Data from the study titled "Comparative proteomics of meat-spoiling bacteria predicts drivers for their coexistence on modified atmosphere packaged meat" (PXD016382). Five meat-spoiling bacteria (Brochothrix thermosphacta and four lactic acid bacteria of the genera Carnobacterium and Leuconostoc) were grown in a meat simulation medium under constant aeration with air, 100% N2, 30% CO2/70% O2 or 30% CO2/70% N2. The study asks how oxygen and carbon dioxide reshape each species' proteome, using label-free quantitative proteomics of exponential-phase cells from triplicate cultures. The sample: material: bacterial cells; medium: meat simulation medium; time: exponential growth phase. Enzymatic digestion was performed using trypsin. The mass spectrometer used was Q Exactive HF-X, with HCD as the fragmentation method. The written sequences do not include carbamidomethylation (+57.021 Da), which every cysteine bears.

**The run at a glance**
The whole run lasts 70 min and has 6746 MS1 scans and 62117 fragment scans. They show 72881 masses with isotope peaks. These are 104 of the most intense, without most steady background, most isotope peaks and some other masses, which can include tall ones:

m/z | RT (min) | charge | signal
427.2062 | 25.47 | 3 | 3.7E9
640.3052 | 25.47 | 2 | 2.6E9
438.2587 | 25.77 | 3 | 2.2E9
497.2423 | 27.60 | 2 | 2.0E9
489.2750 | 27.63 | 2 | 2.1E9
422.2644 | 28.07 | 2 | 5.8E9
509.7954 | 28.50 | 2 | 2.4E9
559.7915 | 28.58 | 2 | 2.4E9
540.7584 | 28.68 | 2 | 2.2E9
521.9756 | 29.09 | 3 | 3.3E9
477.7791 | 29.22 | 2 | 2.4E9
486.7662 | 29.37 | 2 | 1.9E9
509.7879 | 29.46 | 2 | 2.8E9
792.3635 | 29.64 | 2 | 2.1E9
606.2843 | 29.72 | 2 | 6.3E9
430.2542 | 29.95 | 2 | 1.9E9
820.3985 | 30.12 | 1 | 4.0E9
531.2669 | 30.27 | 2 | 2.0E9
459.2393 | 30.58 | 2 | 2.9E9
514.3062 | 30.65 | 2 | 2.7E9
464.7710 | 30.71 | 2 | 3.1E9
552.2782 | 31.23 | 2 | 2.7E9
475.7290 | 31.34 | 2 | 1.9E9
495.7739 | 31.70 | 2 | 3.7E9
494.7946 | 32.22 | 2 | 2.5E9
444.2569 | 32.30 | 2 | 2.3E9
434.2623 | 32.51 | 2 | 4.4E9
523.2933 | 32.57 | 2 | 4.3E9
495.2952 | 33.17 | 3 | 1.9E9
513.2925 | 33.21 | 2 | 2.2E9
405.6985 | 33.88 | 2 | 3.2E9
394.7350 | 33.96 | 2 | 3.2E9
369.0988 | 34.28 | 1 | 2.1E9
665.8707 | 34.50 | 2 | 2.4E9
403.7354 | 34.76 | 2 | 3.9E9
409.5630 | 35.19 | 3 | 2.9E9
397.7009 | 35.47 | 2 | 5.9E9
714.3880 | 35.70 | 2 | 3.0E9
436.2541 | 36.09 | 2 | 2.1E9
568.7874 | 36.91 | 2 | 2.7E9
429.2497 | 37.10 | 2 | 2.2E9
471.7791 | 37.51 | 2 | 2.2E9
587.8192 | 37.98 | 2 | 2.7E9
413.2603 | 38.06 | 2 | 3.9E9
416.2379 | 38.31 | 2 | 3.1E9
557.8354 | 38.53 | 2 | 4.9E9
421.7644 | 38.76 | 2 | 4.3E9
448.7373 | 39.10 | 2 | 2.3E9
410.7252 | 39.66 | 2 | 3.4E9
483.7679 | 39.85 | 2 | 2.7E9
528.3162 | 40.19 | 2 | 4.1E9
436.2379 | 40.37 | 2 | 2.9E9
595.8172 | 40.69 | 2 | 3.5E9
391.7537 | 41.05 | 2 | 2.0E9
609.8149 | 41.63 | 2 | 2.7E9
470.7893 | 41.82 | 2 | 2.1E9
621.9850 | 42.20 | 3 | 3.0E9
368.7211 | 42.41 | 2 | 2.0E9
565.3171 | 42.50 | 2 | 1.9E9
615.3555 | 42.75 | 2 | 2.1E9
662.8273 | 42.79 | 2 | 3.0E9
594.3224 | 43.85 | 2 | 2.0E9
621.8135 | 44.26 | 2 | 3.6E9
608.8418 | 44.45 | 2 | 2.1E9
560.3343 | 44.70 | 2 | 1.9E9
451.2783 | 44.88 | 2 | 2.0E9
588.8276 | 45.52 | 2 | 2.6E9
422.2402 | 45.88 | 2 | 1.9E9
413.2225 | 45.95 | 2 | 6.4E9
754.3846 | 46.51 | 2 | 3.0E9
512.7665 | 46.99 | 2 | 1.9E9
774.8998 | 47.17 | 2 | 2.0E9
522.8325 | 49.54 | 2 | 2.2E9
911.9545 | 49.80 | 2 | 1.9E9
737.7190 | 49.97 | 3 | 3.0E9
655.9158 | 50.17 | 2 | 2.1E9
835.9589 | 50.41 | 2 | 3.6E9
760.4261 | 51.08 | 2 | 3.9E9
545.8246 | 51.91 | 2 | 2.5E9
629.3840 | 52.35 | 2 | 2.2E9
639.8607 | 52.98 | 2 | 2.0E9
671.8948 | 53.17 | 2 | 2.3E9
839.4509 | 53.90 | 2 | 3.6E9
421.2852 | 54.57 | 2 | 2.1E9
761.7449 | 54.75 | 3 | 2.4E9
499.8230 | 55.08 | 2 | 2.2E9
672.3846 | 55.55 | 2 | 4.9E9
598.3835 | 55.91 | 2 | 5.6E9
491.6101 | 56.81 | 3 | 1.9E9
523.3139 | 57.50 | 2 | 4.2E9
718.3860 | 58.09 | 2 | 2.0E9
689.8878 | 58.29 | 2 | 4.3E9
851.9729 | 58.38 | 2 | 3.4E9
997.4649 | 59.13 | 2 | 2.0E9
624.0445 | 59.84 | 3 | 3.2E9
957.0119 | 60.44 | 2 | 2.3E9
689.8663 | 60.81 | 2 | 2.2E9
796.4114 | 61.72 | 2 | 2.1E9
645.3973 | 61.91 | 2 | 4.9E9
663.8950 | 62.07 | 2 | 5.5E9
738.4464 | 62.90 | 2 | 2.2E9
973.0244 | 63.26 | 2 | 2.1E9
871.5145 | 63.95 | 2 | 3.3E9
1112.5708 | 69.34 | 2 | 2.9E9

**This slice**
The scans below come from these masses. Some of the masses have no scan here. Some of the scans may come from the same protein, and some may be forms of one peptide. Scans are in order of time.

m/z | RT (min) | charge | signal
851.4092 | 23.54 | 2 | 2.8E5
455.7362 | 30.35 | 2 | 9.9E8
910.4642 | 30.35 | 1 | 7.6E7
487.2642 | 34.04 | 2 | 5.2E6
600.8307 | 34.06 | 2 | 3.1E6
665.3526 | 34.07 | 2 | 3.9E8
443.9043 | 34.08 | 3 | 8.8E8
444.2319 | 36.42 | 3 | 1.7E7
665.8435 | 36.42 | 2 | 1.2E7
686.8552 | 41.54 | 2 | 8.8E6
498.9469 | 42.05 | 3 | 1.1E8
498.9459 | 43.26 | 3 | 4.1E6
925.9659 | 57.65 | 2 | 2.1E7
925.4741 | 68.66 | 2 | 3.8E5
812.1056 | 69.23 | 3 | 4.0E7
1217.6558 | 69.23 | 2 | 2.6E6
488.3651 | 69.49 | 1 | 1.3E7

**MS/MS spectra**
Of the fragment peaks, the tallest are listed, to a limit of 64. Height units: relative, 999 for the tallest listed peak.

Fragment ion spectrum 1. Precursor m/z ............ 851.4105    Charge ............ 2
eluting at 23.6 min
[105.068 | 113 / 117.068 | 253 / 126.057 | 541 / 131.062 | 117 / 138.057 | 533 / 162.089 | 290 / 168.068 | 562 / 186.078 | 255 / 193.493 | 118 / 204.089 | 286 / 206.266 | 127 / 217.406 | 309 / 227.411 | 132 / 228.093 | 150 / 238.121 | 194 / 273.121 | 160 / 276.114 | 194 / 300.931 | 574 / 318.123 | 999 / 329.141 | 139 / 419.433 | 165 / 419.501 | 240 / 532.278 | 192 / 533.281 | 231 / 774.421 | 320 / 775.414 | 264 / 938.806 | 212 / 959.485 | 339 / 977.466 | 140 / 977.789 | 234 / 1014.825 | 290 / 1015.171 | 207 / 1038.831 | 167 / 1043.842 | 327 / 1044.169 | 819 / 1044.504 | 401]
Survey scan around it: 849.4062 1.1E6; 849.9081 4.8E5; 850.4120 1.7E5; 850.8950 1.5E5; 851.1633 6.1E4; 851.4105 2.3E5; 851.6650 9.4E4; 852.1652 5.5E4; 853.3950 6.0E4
Fragment ions: no assignments
Proposed peptides: no confident match

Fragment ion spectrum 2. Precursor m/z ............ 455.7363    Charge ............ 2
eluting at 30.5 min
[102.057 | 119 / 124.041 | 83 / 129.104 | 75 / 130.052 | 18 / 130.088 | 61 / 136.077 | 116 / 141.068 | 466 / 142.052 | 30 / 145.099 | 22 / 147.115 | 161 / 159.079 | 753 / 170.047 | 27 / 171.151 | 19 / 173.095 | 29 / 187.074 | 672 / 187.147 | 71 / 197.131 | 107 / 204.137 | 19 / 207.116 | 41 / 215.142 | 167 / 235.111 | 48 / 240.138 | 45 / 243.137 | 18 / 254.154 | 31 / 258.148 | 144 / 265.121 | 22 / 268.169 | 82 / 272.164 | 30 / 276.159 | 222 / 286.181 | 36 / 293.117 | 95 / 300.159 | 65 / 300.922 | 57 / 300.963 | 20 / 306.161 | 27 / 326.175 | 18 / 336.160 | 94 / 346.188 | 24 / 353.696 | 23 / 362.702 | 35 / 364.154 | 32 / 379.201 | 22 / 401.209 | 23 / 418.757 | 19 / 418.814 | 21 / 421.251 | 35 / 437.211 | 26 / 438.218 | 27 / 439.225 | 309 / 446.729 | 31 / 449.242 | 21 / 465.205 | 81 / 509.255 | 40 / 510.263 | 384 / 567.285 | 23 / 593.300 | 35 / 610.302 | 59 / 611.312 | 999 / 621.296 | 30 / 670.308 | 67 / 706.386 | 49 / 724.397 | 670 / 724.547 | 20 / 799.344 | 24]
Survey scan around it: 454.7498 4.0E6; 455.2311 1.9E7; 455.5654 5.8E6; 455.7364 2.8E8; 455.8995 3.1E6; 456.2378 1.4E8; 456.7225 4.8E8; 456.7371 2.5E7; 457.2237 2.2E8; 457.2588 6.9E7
Fragment ions: 147.115: y1 | 276.159: y2 | 439.225: y3 | 510.263: y4 | 611.312: y5 | 306.161: y5 2+ | 724.397: y6 | 362.702: y6 2+ | 187.074: b2 | 300.159: b3 | 401.209: b4 | 129.104: y1-H2O | 130.088: y1-NH3 | 258.148: y2-H2O | 593.300: y5-H2O | 706.386: y6-H2O | 353.696: y6-H2O 2+ | 159.079: a2 | 272.164: a3 | 446.729: precursor-H2O 2+ | 145.099: internal TA-CO | 173.095: internal TA | 187.147: internal IT-CO | 197.131: internal IT-H2O | 207.116: internal AY-CO | 215.142: internal IT | 235.111: internal AY | 243.137: internal EI | 265.121: internal YE-CO | 268.169: internal ITA-H2O | 286.181: internal ITA | 293.117: internal YE | 336.160: internal TAY | 364.154: internal AYE | 449.242: internal ITAY | 465.205: internal TAYE | 102.057: imm. E | 136.077: imm. Y
Proposed peptides:
1. GEITAYEK (prob. 0.99)
Protein: Uncharacterized protein (CKN69_01225, A0A2R7ZYG1)

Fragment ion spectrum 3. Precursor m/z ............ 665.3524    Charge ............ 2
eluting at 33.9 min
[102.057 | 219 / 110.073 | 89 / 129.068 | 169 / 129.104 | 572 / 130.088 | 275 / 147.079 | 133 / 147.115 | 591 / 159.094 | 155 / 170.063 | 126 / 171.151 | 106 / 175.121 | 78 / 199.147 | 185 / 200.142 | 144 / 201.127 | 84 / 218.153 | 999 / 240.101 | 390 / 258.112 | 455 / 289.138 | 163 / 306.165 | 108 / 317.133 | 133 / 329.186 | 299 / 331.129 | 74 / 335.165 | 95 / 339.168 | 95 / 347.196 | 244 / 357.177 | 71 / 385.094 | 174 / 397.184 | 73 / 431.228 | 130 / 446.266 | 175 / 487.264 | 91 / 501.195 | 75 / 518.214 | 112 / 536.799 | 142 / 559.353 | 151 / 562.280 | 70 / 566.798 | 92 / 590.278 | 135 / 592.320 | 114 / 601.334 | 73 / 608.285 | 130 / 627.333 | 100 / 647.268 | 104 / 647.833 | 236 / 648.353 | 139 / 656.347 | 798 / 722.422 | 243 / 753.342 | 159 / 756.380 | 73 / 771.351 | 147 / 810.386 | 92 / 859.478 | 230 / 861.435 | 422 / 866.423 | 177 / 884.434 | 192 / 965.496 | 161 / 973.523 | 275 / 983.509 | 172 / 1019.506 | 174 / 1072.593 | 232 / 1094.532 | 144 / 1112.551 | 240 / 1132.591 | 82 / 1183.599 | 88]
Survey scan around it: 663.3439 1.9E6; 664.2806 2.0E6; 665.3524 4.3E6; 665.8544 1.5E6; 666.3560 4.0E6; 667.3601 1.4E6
Fragment ions: 147.115: y1 | 218.153: y2 | 347.196: y3 | 446.266: y4 | 559.353: y5 | 722.422: y6 | 859.478: y7 | 973.523: y8 | 487.264: y8 2+ | 1072.593: y9 | 536.799: y9 2+ | 258.112: b2 | 357.177: b3 | 608.285: b5 | 771.351: b6 | 884.434: b7 | 983.509: b8 | 1112.551: b9 | 1183.599: b10 | 129.104: y1-H2O | 130.088: y1-NH3 | 200.142: y2-H2O | 201.127: y2-NH3 | 592.320: y10-NH3 2+ | 240.101: b2-H2O | 339.168: b3-H2O | 590.278: b5-H2O | 753.342: b6-H2O | 866.423: b7-H2O | 965.496: b8-H2O | 1094.532: b9-H2O | 102.057: a1 | 329.186: a3 | 656.347: precursor-H2O 2+ | 110.073: imm. H
Proposed peptides:
1. EQVNHYLVEAK (prob. 0.99)
Protein: Uncharacterized protein (CKN69_01225, A0A2R7ZYG1)

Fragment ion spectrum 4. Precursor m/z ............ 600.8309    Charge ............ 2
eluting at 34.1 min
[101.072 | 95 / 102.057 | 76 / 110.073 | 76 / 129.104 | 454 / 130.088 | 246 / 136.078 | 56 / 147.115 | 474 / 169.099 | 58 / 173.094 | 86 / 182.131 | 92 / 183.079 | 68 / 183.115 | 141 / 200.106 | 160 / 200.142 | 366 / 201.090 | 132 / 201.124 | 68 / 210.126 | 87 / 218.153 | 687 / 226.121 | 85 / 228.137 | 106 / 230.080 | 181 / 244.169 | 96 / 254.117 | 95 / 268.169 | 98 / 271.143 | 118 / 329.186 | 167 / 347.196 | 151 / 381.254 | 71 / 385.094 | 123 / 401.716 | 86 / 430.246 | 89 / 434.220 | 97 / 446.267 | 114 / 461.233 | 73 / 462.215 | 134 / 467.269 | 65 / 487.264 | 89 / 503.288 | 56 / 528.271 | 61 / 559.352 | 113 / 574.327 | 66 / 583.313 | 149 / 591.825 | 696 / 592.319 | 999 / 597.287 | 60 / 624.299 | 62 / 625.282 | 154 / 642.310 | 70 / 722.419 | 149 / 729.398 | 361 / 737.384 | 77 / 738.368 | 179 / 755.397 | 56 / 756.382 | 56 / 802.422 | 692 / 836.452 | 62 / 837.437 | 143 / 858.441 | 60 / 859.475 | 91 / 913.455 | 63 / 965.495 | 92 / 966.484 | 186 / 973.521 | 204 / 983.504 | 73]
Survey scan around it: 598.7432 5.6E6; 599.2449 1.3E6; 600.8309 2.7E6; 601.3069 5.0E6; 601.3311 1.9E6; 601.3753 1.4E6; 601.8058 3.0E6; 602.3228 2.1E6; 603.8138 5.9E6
Relative to scan 3, this peptide measures about 129.04 Da lighter. The two peak together, so the shorter may have broken off the longer in the ion source. Shared peaks include that scan's y2, y3, y4, y5, y6, y7, y8 and y8 2+. Shifted by that mass: that scan's b3 to 228.137 (b2 here), b6 to 642.310 (b5 here), b7 to 755.397 (b6 here), b9 to 983.504 (b8 here).
Fragment ions: 147.115: y1 | 218.153: y2 | 347.196: y3 | 446.267: y4 | 559.352: y5 | 722.419: y6 | 859.475: y7 | 430.246: y7 2+ | 973.521: y8 | 487.264: y8 2+ | 228.137: b2 | 642.310: b5 | 755.397: b6 | 983.504: b8 | 129.104: y1-H2O | 130.088: y1-NH3 | 201.124: y2-NH3 | 329.186: y3-H2O | 210.126: b2-H2O | 461.233: b4-H2O | 462.215: b4-NH3 | 624.299: b5-H2O | 625.282: b5-NH3 | 737.384: b6-H2O | 738.368: b6-NH3 | 836.452: b7-H2O | 837.437: b7-NH3 | 965.495: b8-H2O | 966.484: b8-NH3 | 101.072: a1 | 200.142: a2 | 591.825: precursor-H2O 2+ | 592.319: precursor-NH3 2+ | 173.094: internal EA-CO | 183.079: internal EA-H2O | 201.090: internal EA | 102.057: imm. E | 110.073: imm. H | 136.078: imm. Y
Proposed peptides:
1. QVNHYLVEAK (prob. 0.99)
Protein: Uncharacterized protein (CKN69_01225, A0A2R7ZYG1)

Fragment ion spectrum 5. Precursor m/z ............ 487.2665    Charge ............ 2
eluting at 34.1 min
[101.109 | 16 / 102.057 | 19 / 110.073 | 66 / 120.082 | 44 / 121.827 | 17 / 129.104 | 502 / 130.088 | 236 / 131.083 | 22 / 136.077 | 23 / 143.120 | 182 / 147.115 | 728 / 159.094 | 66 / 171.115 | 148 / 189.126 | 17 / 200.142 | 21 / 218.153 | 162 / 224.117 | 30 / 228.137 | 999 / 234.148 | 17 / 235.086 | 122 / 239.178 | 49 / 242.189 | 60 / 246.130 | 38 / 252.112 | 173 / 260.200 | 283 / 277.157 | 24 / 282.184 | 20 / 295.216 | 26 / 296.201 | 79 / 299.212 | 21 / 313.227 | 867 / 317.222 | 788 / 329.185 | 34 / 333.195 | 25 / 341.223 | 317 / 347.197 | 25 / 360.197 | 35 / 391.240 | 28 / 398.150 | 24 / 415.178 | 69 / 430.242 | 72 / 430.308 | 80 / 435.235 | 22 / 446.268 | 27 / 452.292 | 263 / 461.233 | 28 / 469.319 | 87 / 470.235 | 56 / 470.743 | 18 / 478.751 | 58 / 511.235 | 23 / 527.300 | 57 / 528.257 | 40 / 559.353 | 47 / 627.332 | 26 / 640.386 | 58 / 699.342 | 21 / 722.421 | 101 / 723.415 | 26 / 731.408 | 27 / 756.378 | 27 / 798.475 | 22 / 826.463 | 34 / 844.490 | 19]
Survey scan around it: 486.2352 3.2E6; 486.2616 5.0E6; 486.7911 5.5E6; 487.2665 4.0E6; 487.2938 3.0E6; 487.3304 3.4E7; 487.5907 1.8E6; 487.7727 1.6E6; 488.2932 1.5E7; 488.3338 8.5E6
Compared with scan 4, the neutral mass is about 227.13 Da lighter. The two peak together, so the shorter may have broken off the longer in the ion source. Shared peaks include that scan's y1, y2, y3, y4, y5, y6 and y7 2+. Moved by the same mass: that scan's b5 to 415.178 (b3 here), b8 to 756.378 (b6 here).
Fragment ions: 147.115: y1 | 218.153: y2 | 347.197: y3 | 446.268: y4 | 559.353: y5 | 722.421: y6 | 430.242: y7 2+ | 252.112: b2 | 415.178: b3 | 627.332: b5 | 756.378: b6 | 129.104: y1-H2O | 130.088: y1-NH3 | 200.142: y2-H2O | 329.185: y3-H2O | 235.086: b2-NH3 | 398.150: b3-NH3 | 511.235: b4-NH3 | 224.117: a2 | 478.751: precursor-NH3 2+ | 101.109: imm. K | 102.057: imm. E | 110.073: imm. H | 136.077: imm. Y
Proposed peptides:
1. NHYLVEAK (prob. 0.99)
Protein: Uncharacterized protein (CKN69_01225, A0A2R7ZYG1)

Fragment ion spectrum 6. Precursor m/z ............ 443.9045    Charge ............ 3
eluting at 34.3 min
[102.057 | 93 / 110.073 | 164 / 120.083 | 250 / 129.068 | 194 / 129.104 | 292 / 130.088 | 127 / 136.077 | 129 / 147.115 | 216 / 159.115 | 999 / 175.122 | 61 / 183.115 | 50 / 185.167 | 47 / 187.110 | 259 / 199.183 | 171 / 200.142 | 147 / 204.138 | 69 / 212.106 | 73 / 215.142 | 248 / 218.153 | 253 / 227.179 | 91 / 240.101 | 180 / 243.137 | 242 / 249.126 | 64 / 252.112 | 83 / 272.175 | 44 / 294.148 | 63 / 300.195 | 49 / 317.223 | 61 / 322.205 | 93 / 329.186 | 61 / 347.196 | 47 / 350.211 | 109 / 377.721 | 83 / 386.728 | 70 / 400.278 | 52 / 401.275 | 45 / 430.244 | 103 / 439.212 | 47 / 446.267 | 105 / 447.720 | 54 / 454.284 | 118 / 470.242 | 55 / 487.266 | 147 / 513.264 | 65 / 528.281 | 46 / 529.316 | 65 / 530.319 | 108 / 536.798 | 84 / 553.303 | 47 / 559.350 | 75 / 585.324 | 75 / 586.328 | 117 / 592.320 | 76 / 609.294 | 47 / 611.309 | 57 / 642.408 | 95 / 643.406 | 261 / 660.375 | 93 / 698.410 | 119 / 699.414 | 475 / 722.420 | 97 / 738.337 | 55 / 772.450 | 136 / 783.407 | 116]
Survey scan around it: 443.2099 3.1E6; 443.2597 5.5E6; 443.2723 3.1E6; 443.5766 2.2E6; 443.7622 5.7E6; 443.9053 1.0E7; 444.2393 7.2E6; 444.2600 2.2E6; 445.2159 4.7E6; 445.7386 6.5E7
The same neutral mass as scan 3, at another charge and at about the same time. Recurring here: that scan's y1, y2, y3, y4, y5, y6, y8 2+ and y9 2+.
Fragment ions: 147.115: y1 | 218.153: y2 | 347.196: y3 | 446.267: y4 | 559.350: y5 | 722.420: y6 | 430.244: y7 2+ | 487.266: y8 2+ | 536.798: y9 2+ | 129.104: y1-H2O | 130.088: y1-NH3 | 200.142: y2-H2O | 528.281: y9-NH3 2+ | 592.320: y10-NH3 2+ | 240.101: b2-H2O | 102.057: a1 | 329.186: a3 | 110.073: imm. H | 136.077: imm. Y
Proposed peptides:
1. EQVNHYLVEAK (prob. 0.99)
Protein: Uncharacterized protein (CKN69_01225, A0A2R7ZYG1)

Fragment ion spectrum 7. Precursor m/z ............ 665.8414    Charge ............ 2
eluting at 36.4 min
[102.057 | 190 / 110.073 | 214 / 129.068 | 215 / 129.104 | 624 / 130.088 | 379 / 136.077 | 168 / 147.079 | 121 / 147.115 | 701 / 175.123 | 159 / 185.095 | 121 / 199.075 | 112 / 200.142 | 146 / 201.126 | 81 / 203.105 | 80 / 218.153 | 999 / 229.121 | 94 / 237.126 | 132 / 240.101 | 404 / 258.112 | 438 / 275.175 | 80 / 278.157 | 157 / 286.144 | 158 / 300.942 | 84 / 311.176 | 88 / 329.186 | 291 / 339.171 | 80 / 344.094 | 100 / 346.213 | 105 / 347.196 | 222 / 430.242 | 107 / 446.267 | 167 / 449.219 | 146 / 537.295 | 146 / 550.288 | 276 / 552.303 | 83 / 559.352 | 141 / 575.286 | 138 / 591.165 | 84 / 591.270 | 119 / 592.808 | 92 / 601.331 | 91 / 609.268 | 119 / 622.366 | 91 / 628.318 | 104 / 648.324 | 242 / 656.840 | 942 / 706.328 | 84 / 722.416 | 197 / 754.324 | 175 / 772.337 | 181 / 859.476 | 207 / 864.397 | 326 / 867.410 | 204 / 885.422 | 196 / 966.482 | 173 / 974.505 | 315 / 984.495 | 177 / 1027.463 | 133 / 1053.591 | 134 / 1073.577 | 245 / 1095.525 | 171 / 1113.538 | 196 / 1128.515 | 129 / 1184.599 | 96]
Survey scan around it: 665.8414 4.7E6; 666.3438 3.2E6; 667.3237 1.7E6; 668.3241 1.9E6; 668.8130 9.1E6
Compared with scan 6, the neutral mass is about 0.98 Da heavier. Recurring here: scan 6's y1, y2, y3, y4, y5, y6 and y7 2+. Moved by the same mass, divided by the ion's charge: scan 6's y9 2+ to 537.295.
Fragment ions: 147.115: y1 | 218.153: y2 | 347.196: y3 | 446.267: y4 | 559.352: y5 | 722.416: y6 | 859.476: y7 | 430.242: y7 2+ | 974.505: y8 | 1073.577: y9 | 537.295: y9 2+ | 258.112: b2 | 609.268: b5 | 772.337: b6 | 885.422: b7 | 984.495: b8 | 1113.538: b9 | 129.104: y1-H2O | 130.088: y1-NH3 | 200.142: y2-H2O | 201.126: y2-NH3 | 592.808: y10-NH3 2+ | 240.101: b2-H2O | 339.171: b3-H2O | 754.324: b6-H2O | 867.410: b7-H2O | 966.482: b8-H2O | 1095.525: b9-H2O | 102.057: a1 | 329.186: a3 | 656.840: precursor-H2O 2+ | 229.121: internal VE | 110.073: imm. H | 136.077: imm. Y
Proposed peptides:
1. EQVN(deam)HYLVEAK (prob. 0.99)
Protein: Uncharacterized protein (CKN69_01225, A0A2R7ZYG1)

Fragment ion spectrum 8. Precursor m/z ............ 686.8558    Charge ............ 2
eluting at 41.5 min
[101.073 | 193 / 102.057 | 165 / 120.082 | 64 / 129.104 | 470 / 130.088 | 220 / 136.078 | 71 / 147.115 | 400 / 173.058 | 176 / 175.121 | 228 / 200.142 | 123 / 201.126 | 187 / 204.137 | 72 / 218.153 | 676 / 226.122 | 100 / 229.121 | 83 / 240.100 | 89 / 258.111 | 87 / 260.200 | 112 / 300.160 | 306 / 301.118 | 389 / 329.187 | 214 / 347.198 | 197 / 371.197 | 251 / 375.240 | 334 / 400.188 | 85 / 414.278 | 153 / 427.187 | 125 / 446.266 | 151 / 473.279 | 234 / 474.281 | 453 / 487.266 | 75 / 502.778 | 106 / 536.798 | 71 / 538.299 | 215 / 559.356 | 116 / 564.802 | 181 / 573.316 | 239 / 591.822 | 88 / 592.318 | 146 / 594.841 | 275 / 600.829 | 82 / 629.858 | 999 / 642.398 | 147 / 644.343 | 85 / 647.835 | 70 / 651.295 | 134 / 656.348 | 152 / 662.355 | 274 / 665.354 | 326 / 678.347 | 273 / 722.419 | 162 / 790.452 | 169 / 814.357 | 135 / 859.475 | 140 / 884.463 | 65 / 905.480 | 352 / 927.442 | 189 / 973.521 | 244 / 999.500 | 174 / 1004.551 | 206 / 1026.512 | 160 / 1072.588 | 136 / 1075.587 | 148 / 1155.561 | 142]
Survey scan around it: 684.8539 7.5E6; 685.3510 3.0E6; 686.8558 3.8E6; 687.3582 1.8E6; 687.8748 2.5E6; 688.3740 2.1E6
Compared with scan 6, this peptide measures about 43.01 Da heavier. Recurring here: that scan's y1, y2, y3, y4, y5, y6, y8 2+ and y9 2+.
Fragment ions: 147.115: y1 | 218.153: y2 | 347.198: y3 | 446.266: y4 | 559.356: y5 | 722.419: y6 | 859.475: y7 | 973.521: y8 | 487.266: y8 2+ | 1072.588: y9 | 536.798: y9 2+ | 600.829: y10 2+ | 173.058: b1 | 301.118: b2 | 400.188: b3 | 651.295: b5 | 814.357: b6 | 927.442: b7 | 1026.512: b8 | 1155.561: b9 | 129.104: y1-H2O | 130.088: y1-NH3 | 200.142: y2-H2O | 201.126: y2-NH3 | 329.187: y3-H2O | 591.822: y10-H2O 2+ | 592.318: y10-NH3 2+ | 678.347: precursor-NH3 2+ | 300.160: internal VEA | 101.073: imm. Q | 102.057: imm. E | 136.078: imm. Y
Proposed peptides:
1. (carb)-EQVNHYLVEAK (prob. 0.90)
Protein: Uncharacterized protein (CKN69_01225, A0A2R7ZYG1)

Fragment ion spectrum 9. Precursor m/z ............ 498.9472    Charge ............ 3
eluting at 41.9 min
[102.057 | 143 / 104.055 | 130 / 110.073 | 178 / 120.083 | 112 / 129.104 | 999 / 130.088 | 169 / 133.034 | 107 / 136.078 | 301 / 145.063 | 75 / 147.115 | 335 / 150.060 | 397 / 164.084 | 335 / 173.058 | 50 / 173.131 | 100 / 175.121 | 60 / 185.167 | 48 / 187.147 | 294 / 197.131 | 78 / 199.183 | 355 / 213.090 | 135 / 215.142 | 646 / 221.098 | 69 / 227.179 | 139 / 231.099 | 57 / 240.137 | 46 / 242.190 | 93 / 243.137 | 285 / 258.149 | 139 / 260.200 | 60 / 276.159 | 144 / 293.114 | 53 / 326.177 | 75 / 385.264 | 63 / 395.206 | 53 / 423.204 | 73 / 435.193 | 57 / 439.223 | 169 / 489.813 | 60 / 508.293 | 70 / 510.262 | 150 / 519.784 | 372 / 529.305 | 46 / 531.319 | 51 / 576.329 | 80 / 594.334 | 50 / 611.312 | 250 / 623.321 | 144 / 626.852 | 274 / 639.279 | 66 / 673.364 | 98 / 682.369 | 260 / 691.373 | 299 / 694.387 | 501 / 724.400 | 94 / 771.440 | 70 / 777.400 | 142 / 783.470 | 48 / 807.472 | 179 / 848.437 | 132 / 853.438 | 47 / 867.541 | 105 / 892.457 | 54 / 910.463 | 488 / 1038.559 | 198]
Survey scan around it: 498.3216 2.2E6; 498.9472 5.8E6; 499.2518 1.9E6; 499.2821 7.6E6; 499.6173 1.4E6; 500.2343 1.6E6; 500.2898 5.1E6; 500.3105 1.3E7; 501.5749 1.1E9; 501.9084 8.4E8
Against scan 2, the neutral mass is about 584.36 Da heavier. The peaks in common include that scan's y1, y2, y3, y4, y5 and y6. Shifted by that mass: that scan's b2 to 771.440 (b7 here).
Fragment ions: 147.115: y1 | 276.159: y2 | 439.223: y3 | 510.262: y4 | 611.312: y5 | 724.400: y6 | 853.438: y7 | 910.463: y8 | 1038.559: y9 | 519.784: y9 2+ | 576.329: y10 2+ | 626.852: y11 2+ | 691.373: y12 2+ | 243.137: b2 | 771.440: b7 | 129.104: y1-H2O | 130.088: y1-NH3 | 258.149: y2-H2O | 892.457: y8-H2O | 682.369: y12-H2O 2+ | 326.177: b3-H2O | 215.142: a2 | 213.090: internal ET-H2O | 231.099: internal ET | 242.190: internal LK | 293.114: internal YE | 102.057: imm. E | 136.078: imm. Y
Proposed peptides:
1. IETLKGEITAYEK (prob. 0.99)
Protein: Uncharacterized protein (CKN69_01225, A0A2R7ZYG1)

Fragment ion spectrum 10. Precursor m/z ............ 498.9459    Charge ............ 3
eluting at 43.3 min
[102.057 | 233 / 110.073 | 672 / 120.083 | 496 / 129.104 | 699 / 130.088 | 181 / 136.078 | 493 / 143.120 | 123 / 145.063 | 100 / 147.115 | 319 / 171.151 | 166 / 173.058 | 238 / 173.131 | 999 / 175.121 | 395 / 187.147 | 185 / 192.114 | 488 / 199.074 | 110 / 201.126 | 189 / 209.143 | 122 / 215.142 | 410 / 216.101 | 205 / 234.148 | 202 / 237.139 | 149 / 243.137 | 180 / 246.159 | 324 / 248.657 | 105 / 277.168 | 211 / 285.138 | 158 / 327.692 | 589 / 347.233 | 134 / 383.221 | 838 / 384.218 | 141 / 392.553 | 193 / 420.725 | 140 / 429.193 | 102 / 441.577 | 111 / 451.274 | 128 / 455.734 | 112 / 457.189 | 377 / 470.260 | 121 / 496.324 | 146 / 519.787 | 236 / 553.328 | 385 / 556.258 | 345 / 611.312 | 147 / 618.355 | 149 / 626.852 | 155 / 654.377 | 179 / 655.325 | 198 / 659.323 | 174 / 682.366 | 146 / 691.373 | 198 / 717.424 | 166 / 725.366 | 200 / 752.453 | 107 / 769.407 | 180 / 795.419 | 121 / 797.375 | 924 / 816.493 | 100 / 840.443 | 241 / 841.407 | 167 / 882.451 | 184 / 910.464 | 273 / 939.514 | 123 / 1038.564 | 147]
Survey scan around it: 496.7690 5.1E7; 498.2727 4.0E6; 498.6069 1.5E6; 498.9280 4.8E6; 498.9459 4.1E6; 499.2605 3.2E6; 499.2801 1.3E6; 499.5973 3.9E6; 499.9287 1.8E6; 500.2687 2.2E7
The same precursor as scan 9. The peaks in common include that scan's b2, y1, y5, y8, y9, y9 2+, y11 2+ and y12 2+.
Fragment ions: 147.115: y1 | 611.312: y5 | 910.464: y8 | 455.734: y8 2+ | 1038.564: y9 | 519.787: y9 2+ | 626.852: y11 2+ | 691.373: y12 2+ | 243.137: b2 | 129.104: y1-H2O | 130.088: y1-NH3 | 682.366: y12-H2O 2+ | 215.142: a2 | 102.057: imm. E | 136.078: imm. Y
Proposed peptides:
1. IETLKGEITAYEK (prob. 0.99)
Protein: Uncharacterized protein (CKN69_01225, A0A2R7ZYG1)

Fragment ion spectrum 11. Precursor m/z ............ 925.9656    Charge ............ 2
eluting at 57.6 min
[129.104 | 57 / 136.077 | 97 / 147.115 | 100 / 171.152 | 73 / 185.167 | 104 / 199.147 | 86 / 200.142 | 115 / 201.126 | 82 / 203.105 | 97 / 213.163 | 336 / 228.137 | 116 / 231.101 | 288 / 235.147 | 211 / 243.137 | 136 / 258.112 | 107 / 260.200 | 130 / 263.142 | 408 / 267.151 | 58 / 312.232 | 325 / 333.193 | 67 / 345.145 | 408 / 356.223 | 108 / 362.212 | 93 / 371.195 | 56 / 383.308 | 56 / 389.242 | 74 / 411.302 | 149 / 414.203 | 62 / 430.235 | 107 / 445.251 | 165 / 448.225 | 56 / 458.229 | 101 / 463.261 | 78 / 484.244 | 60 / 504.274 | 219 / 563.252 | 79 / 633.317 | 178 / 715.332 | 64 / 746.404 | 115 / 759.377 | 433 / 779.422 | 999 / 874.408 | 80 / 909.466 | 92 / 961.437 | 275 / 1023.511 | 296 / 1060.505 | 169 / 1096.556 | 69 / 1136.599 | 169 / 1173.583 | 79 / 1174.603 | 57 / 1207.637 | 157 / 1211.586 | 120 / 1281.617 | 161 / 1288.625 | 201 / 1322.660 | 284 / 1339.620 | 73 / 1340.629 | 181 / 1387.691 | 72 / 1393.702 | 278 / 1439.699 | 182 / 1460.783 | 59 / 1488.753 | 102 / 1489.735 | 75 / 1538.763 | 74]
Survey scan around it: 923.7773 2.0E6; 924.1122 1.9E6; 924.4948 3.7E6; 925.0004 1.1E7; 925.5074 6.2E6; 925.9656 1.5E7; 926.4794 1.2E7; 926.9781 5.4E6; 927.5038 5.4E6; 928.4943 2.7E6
Fragment ions: 147.115: y1 | 260.200: y2 | 389.242: y3 | 504.274: y4 | 633.317: y5 | 746.404: y6 | 909.466: y7 | 1023.511: y8 | 1136.599: y9 | 1207.637: y10 | 1322.660: y11 | 1393.702: y12 | 231.101: b2 | 345.145: b3 | 458.229: b4 | 715.332: b7 | 129.104: y1-H2O | 203.105: a2 | 430.235: a4 | 258.112: internal ADA | 371.195: internal LADA | 414.203: internal NLAD | 136.077: imm. Y
Proposed peptides:
1. TENLADAINYIEN(deam)ELK (prob. 0.99)
Protein: Uncharacterized protein (CKN69_01225, A0A2R7ZYG1)

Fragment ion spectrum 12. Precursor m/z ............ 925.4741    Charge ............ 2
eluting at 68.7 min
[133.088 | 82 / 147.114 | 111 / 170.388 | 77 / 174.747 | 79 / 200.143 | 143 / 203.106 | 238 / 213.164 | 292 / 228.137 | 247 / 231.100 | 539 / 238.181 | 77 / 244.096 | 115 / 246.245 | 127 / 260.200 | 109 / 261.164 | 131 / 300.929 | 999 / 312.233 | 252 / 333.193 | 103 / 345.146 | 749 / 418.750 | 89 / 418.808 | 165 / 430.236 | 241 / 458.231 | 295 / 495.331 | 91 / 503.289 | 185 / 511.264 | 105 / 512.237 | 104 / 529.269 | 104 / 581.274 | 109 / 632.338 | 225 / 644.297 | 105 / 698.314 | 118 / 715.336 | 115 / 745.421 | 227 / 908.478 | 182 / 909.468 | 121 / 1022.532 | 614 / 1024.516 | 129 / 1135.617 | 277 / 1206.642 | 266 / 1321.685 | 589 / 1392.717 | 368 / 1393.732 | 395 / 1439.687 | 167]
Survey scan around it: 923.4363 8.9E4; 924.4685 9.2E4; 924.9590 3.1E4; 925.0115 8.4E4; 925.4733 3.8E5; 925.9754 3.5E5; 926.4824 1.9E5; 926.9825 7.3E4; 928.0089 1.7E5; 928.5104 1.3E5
Compared with scan 11, this peptide measures about 0.98 Da lighter. The peaks in common include that scan's b2, b3, b4, b7, y1 and y2. Shifted by that mass: scan 11's y4 to 503.289, y5 to 632.338, y6 to 745.421, y7 to 908.478, y8 to 1022.532.
Fragment ions: 147.114: y1 | 260.200: y2 | 503.289: y4 | 632.338: y5 | 745.421: y6 | 908.478: y7 | 1022.532: y8 | 1135.617: y9 | 1206.642: y10 | 1321.685: y11 | 1392.717: y12 | 231.100: b2 | 345.146: b3 | 458.231: b4 | 529.269: b5 | 644.297: b6 | 715.336: b7 | 511.264: b5-H2O | 512.237: b5-NH3 | 698.314: b7-NH3 | 203.106: a2 | 430.236: a4 | 200.143: internal NL-CO | 228.137: internal NL | 244.096: internal EN | 1393.732: y12 13C
Proposed peptides:
1. TENLADAINYIENELK (prob. 0.99)
Protein: Uncharacterized protein (CKN69_01225, A0A2R7ZYG1)

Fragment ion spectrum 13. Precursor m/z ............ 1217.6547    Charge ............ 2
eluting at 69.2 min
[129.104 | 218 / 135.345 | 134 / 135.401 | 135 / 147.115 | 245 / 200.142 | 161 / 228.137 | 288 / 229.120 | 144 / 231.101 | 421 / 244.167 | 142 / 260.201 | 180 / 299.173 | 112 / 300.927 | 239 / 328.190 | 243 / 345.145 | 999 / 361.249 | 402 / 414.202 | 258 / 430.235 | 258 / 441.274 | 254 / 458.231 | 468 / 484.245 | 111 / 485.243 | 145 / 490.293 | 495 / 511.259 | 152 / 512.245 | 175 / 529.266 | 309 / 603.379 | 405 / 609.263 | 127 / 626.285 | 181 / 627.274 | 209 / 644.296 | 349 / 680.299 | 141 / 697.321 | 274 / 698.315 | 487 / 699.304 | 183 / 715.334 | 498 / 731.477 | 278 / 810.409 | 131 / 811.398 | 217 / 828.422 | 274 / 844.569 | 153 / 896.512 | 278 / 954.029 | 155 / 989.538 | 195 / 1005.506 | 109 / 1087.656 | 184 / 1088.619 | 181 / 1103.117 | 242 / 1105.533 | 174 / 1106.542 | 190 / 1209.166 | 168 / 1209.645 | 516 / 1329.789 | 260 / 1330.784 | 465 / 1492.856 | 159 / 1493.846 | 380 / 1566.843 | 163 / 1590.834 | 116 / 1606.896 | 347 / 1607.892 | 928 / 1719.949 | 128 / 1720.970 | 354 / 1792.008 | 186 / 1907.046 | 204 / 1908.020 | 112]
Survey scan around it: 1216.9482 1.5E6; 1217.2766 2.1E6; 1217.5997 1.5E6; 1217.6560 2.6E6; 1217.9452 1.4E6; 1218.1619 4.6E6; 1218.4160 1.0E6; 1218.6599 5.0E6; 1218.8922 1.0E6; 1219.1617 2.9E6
Relative to scan 12, this peptide measures about 584.36 Da heavier. Recurring here: scan 12's b2, b3, b4, b5, b6, b7, y1 and y2. Shifted by that mass: that scan's y4 to 1087.656 (y9 here), y6 to 1329.789 (y11 here), y7 to 1492.856 (y12 here), y8 to 1606.896 (y13 here).
Fragment ions: 147.115: y1 | 260.201: y2 | 361.249: y3 | 490.293: y4 | 603.379: y5 | 731.477: y6 | 844.569: y7 | 1087.656: y9 | 1329.789: y11 | 1492.856: y12 | 1606.896: y13 | 231.101: b2 | 345.145: b3 | 458.231: b4 | 529.266: b5 | 644.296: b6 | 715.334: b7 | 828.422: b8 | 1105.533: b10 | 129.104: y1-H2O | 511.259: b5-H2O | 512.245: b5-NH3 | 626.285: b6-H2O | 627.274: b6-NH3 | 697.321: b7-H2O | 698.315: b7-NH3 | 810.409: b8-H2O | 811.398: b8-NH3 | 430.235: a4 | 200.142: internal NL-CO | 228.137: internal NL | 299.173: internal NLA | 414.202: internal NLAD | 1106.542: b10 13C
Proposed peptides:
1. TENLADAINYIENELKIETLK (prob. 0.99)
Protein: Uncharacterized protein (CKN69_01225, A0A2R7ZYG1)

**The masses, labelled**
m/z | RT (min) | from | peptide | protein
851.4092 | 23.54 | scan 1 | unassigned | -
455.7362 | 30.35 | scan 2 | GEITAYEK | Uncharacterized protein (A0A2R7ZYG1)
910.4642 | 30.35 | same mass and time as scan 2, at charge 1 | GEITAYEK | Uncharacterized protein (A0A2R7ZYG1)
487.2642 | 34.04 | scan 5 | NHYLVEAK | Uncharacterized protein (A0A2R7ZYG1)
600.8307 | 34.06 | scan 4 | QVNHYLVEAK | Uncharacterized protein (A0A2R7ZYG1)
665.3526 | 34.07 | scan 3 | EQVNHYLVEAK | Uncharacterized protein (A0A2R7ZYG1)
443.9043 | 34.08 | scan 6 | EQVNHYLVEAK | Uncharacterized protein (A0A2R7ZYG1)
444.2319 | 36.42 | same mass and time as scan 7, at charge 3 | EQVN(deam)HYLVEAK | Uncharacterized protein (A0A2R7ZYG1)
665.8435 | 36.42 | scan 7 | EQVN(deam)HYLVEAK | Uncharacterized protein (A0A2R7ZYG1)
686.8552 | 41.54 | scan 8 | (carb)-EQVNHYLVEAK | Uncharacterized protein (A0A2R7ZYG1)
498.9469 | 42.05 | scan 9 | IETLKGEITAYEK | Uncharacterized protein (A0A2R7ZYG1)
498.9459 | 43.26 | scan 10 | IETLKGEITAYEK | Uncharacterized protein (A0A2R7ZYG1)
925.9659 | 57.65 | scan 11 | TENLADAINYIEN(deam)ELK | Uncharacterized protein (A0A2R7ZYG1)
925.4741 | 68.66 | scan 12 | TENLADAINYIENELK | Uncharacterized protein (A0A2R7ZYG1)
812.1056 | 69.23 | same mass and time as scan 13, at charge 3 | TENLADAINYIENELKIETLK | Uncharacterized protein (A0A2R7ZYG1)
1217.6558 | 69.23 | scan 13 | TENLADAINYIENELKIETLK | Uncharacterized protein (A0A2R7ZYG1)
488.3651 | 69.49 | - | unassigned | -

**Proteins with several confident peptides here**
- Scans 2, 3, 4, 5, 6, 7, 8, 9, 10, 11, 12 and 13: 7 peptides of Uncharacterized protein (CKN69_01225, A0A2R7ZYG1). These scans cover residues 7-17 and 28-56 of its 61 residues.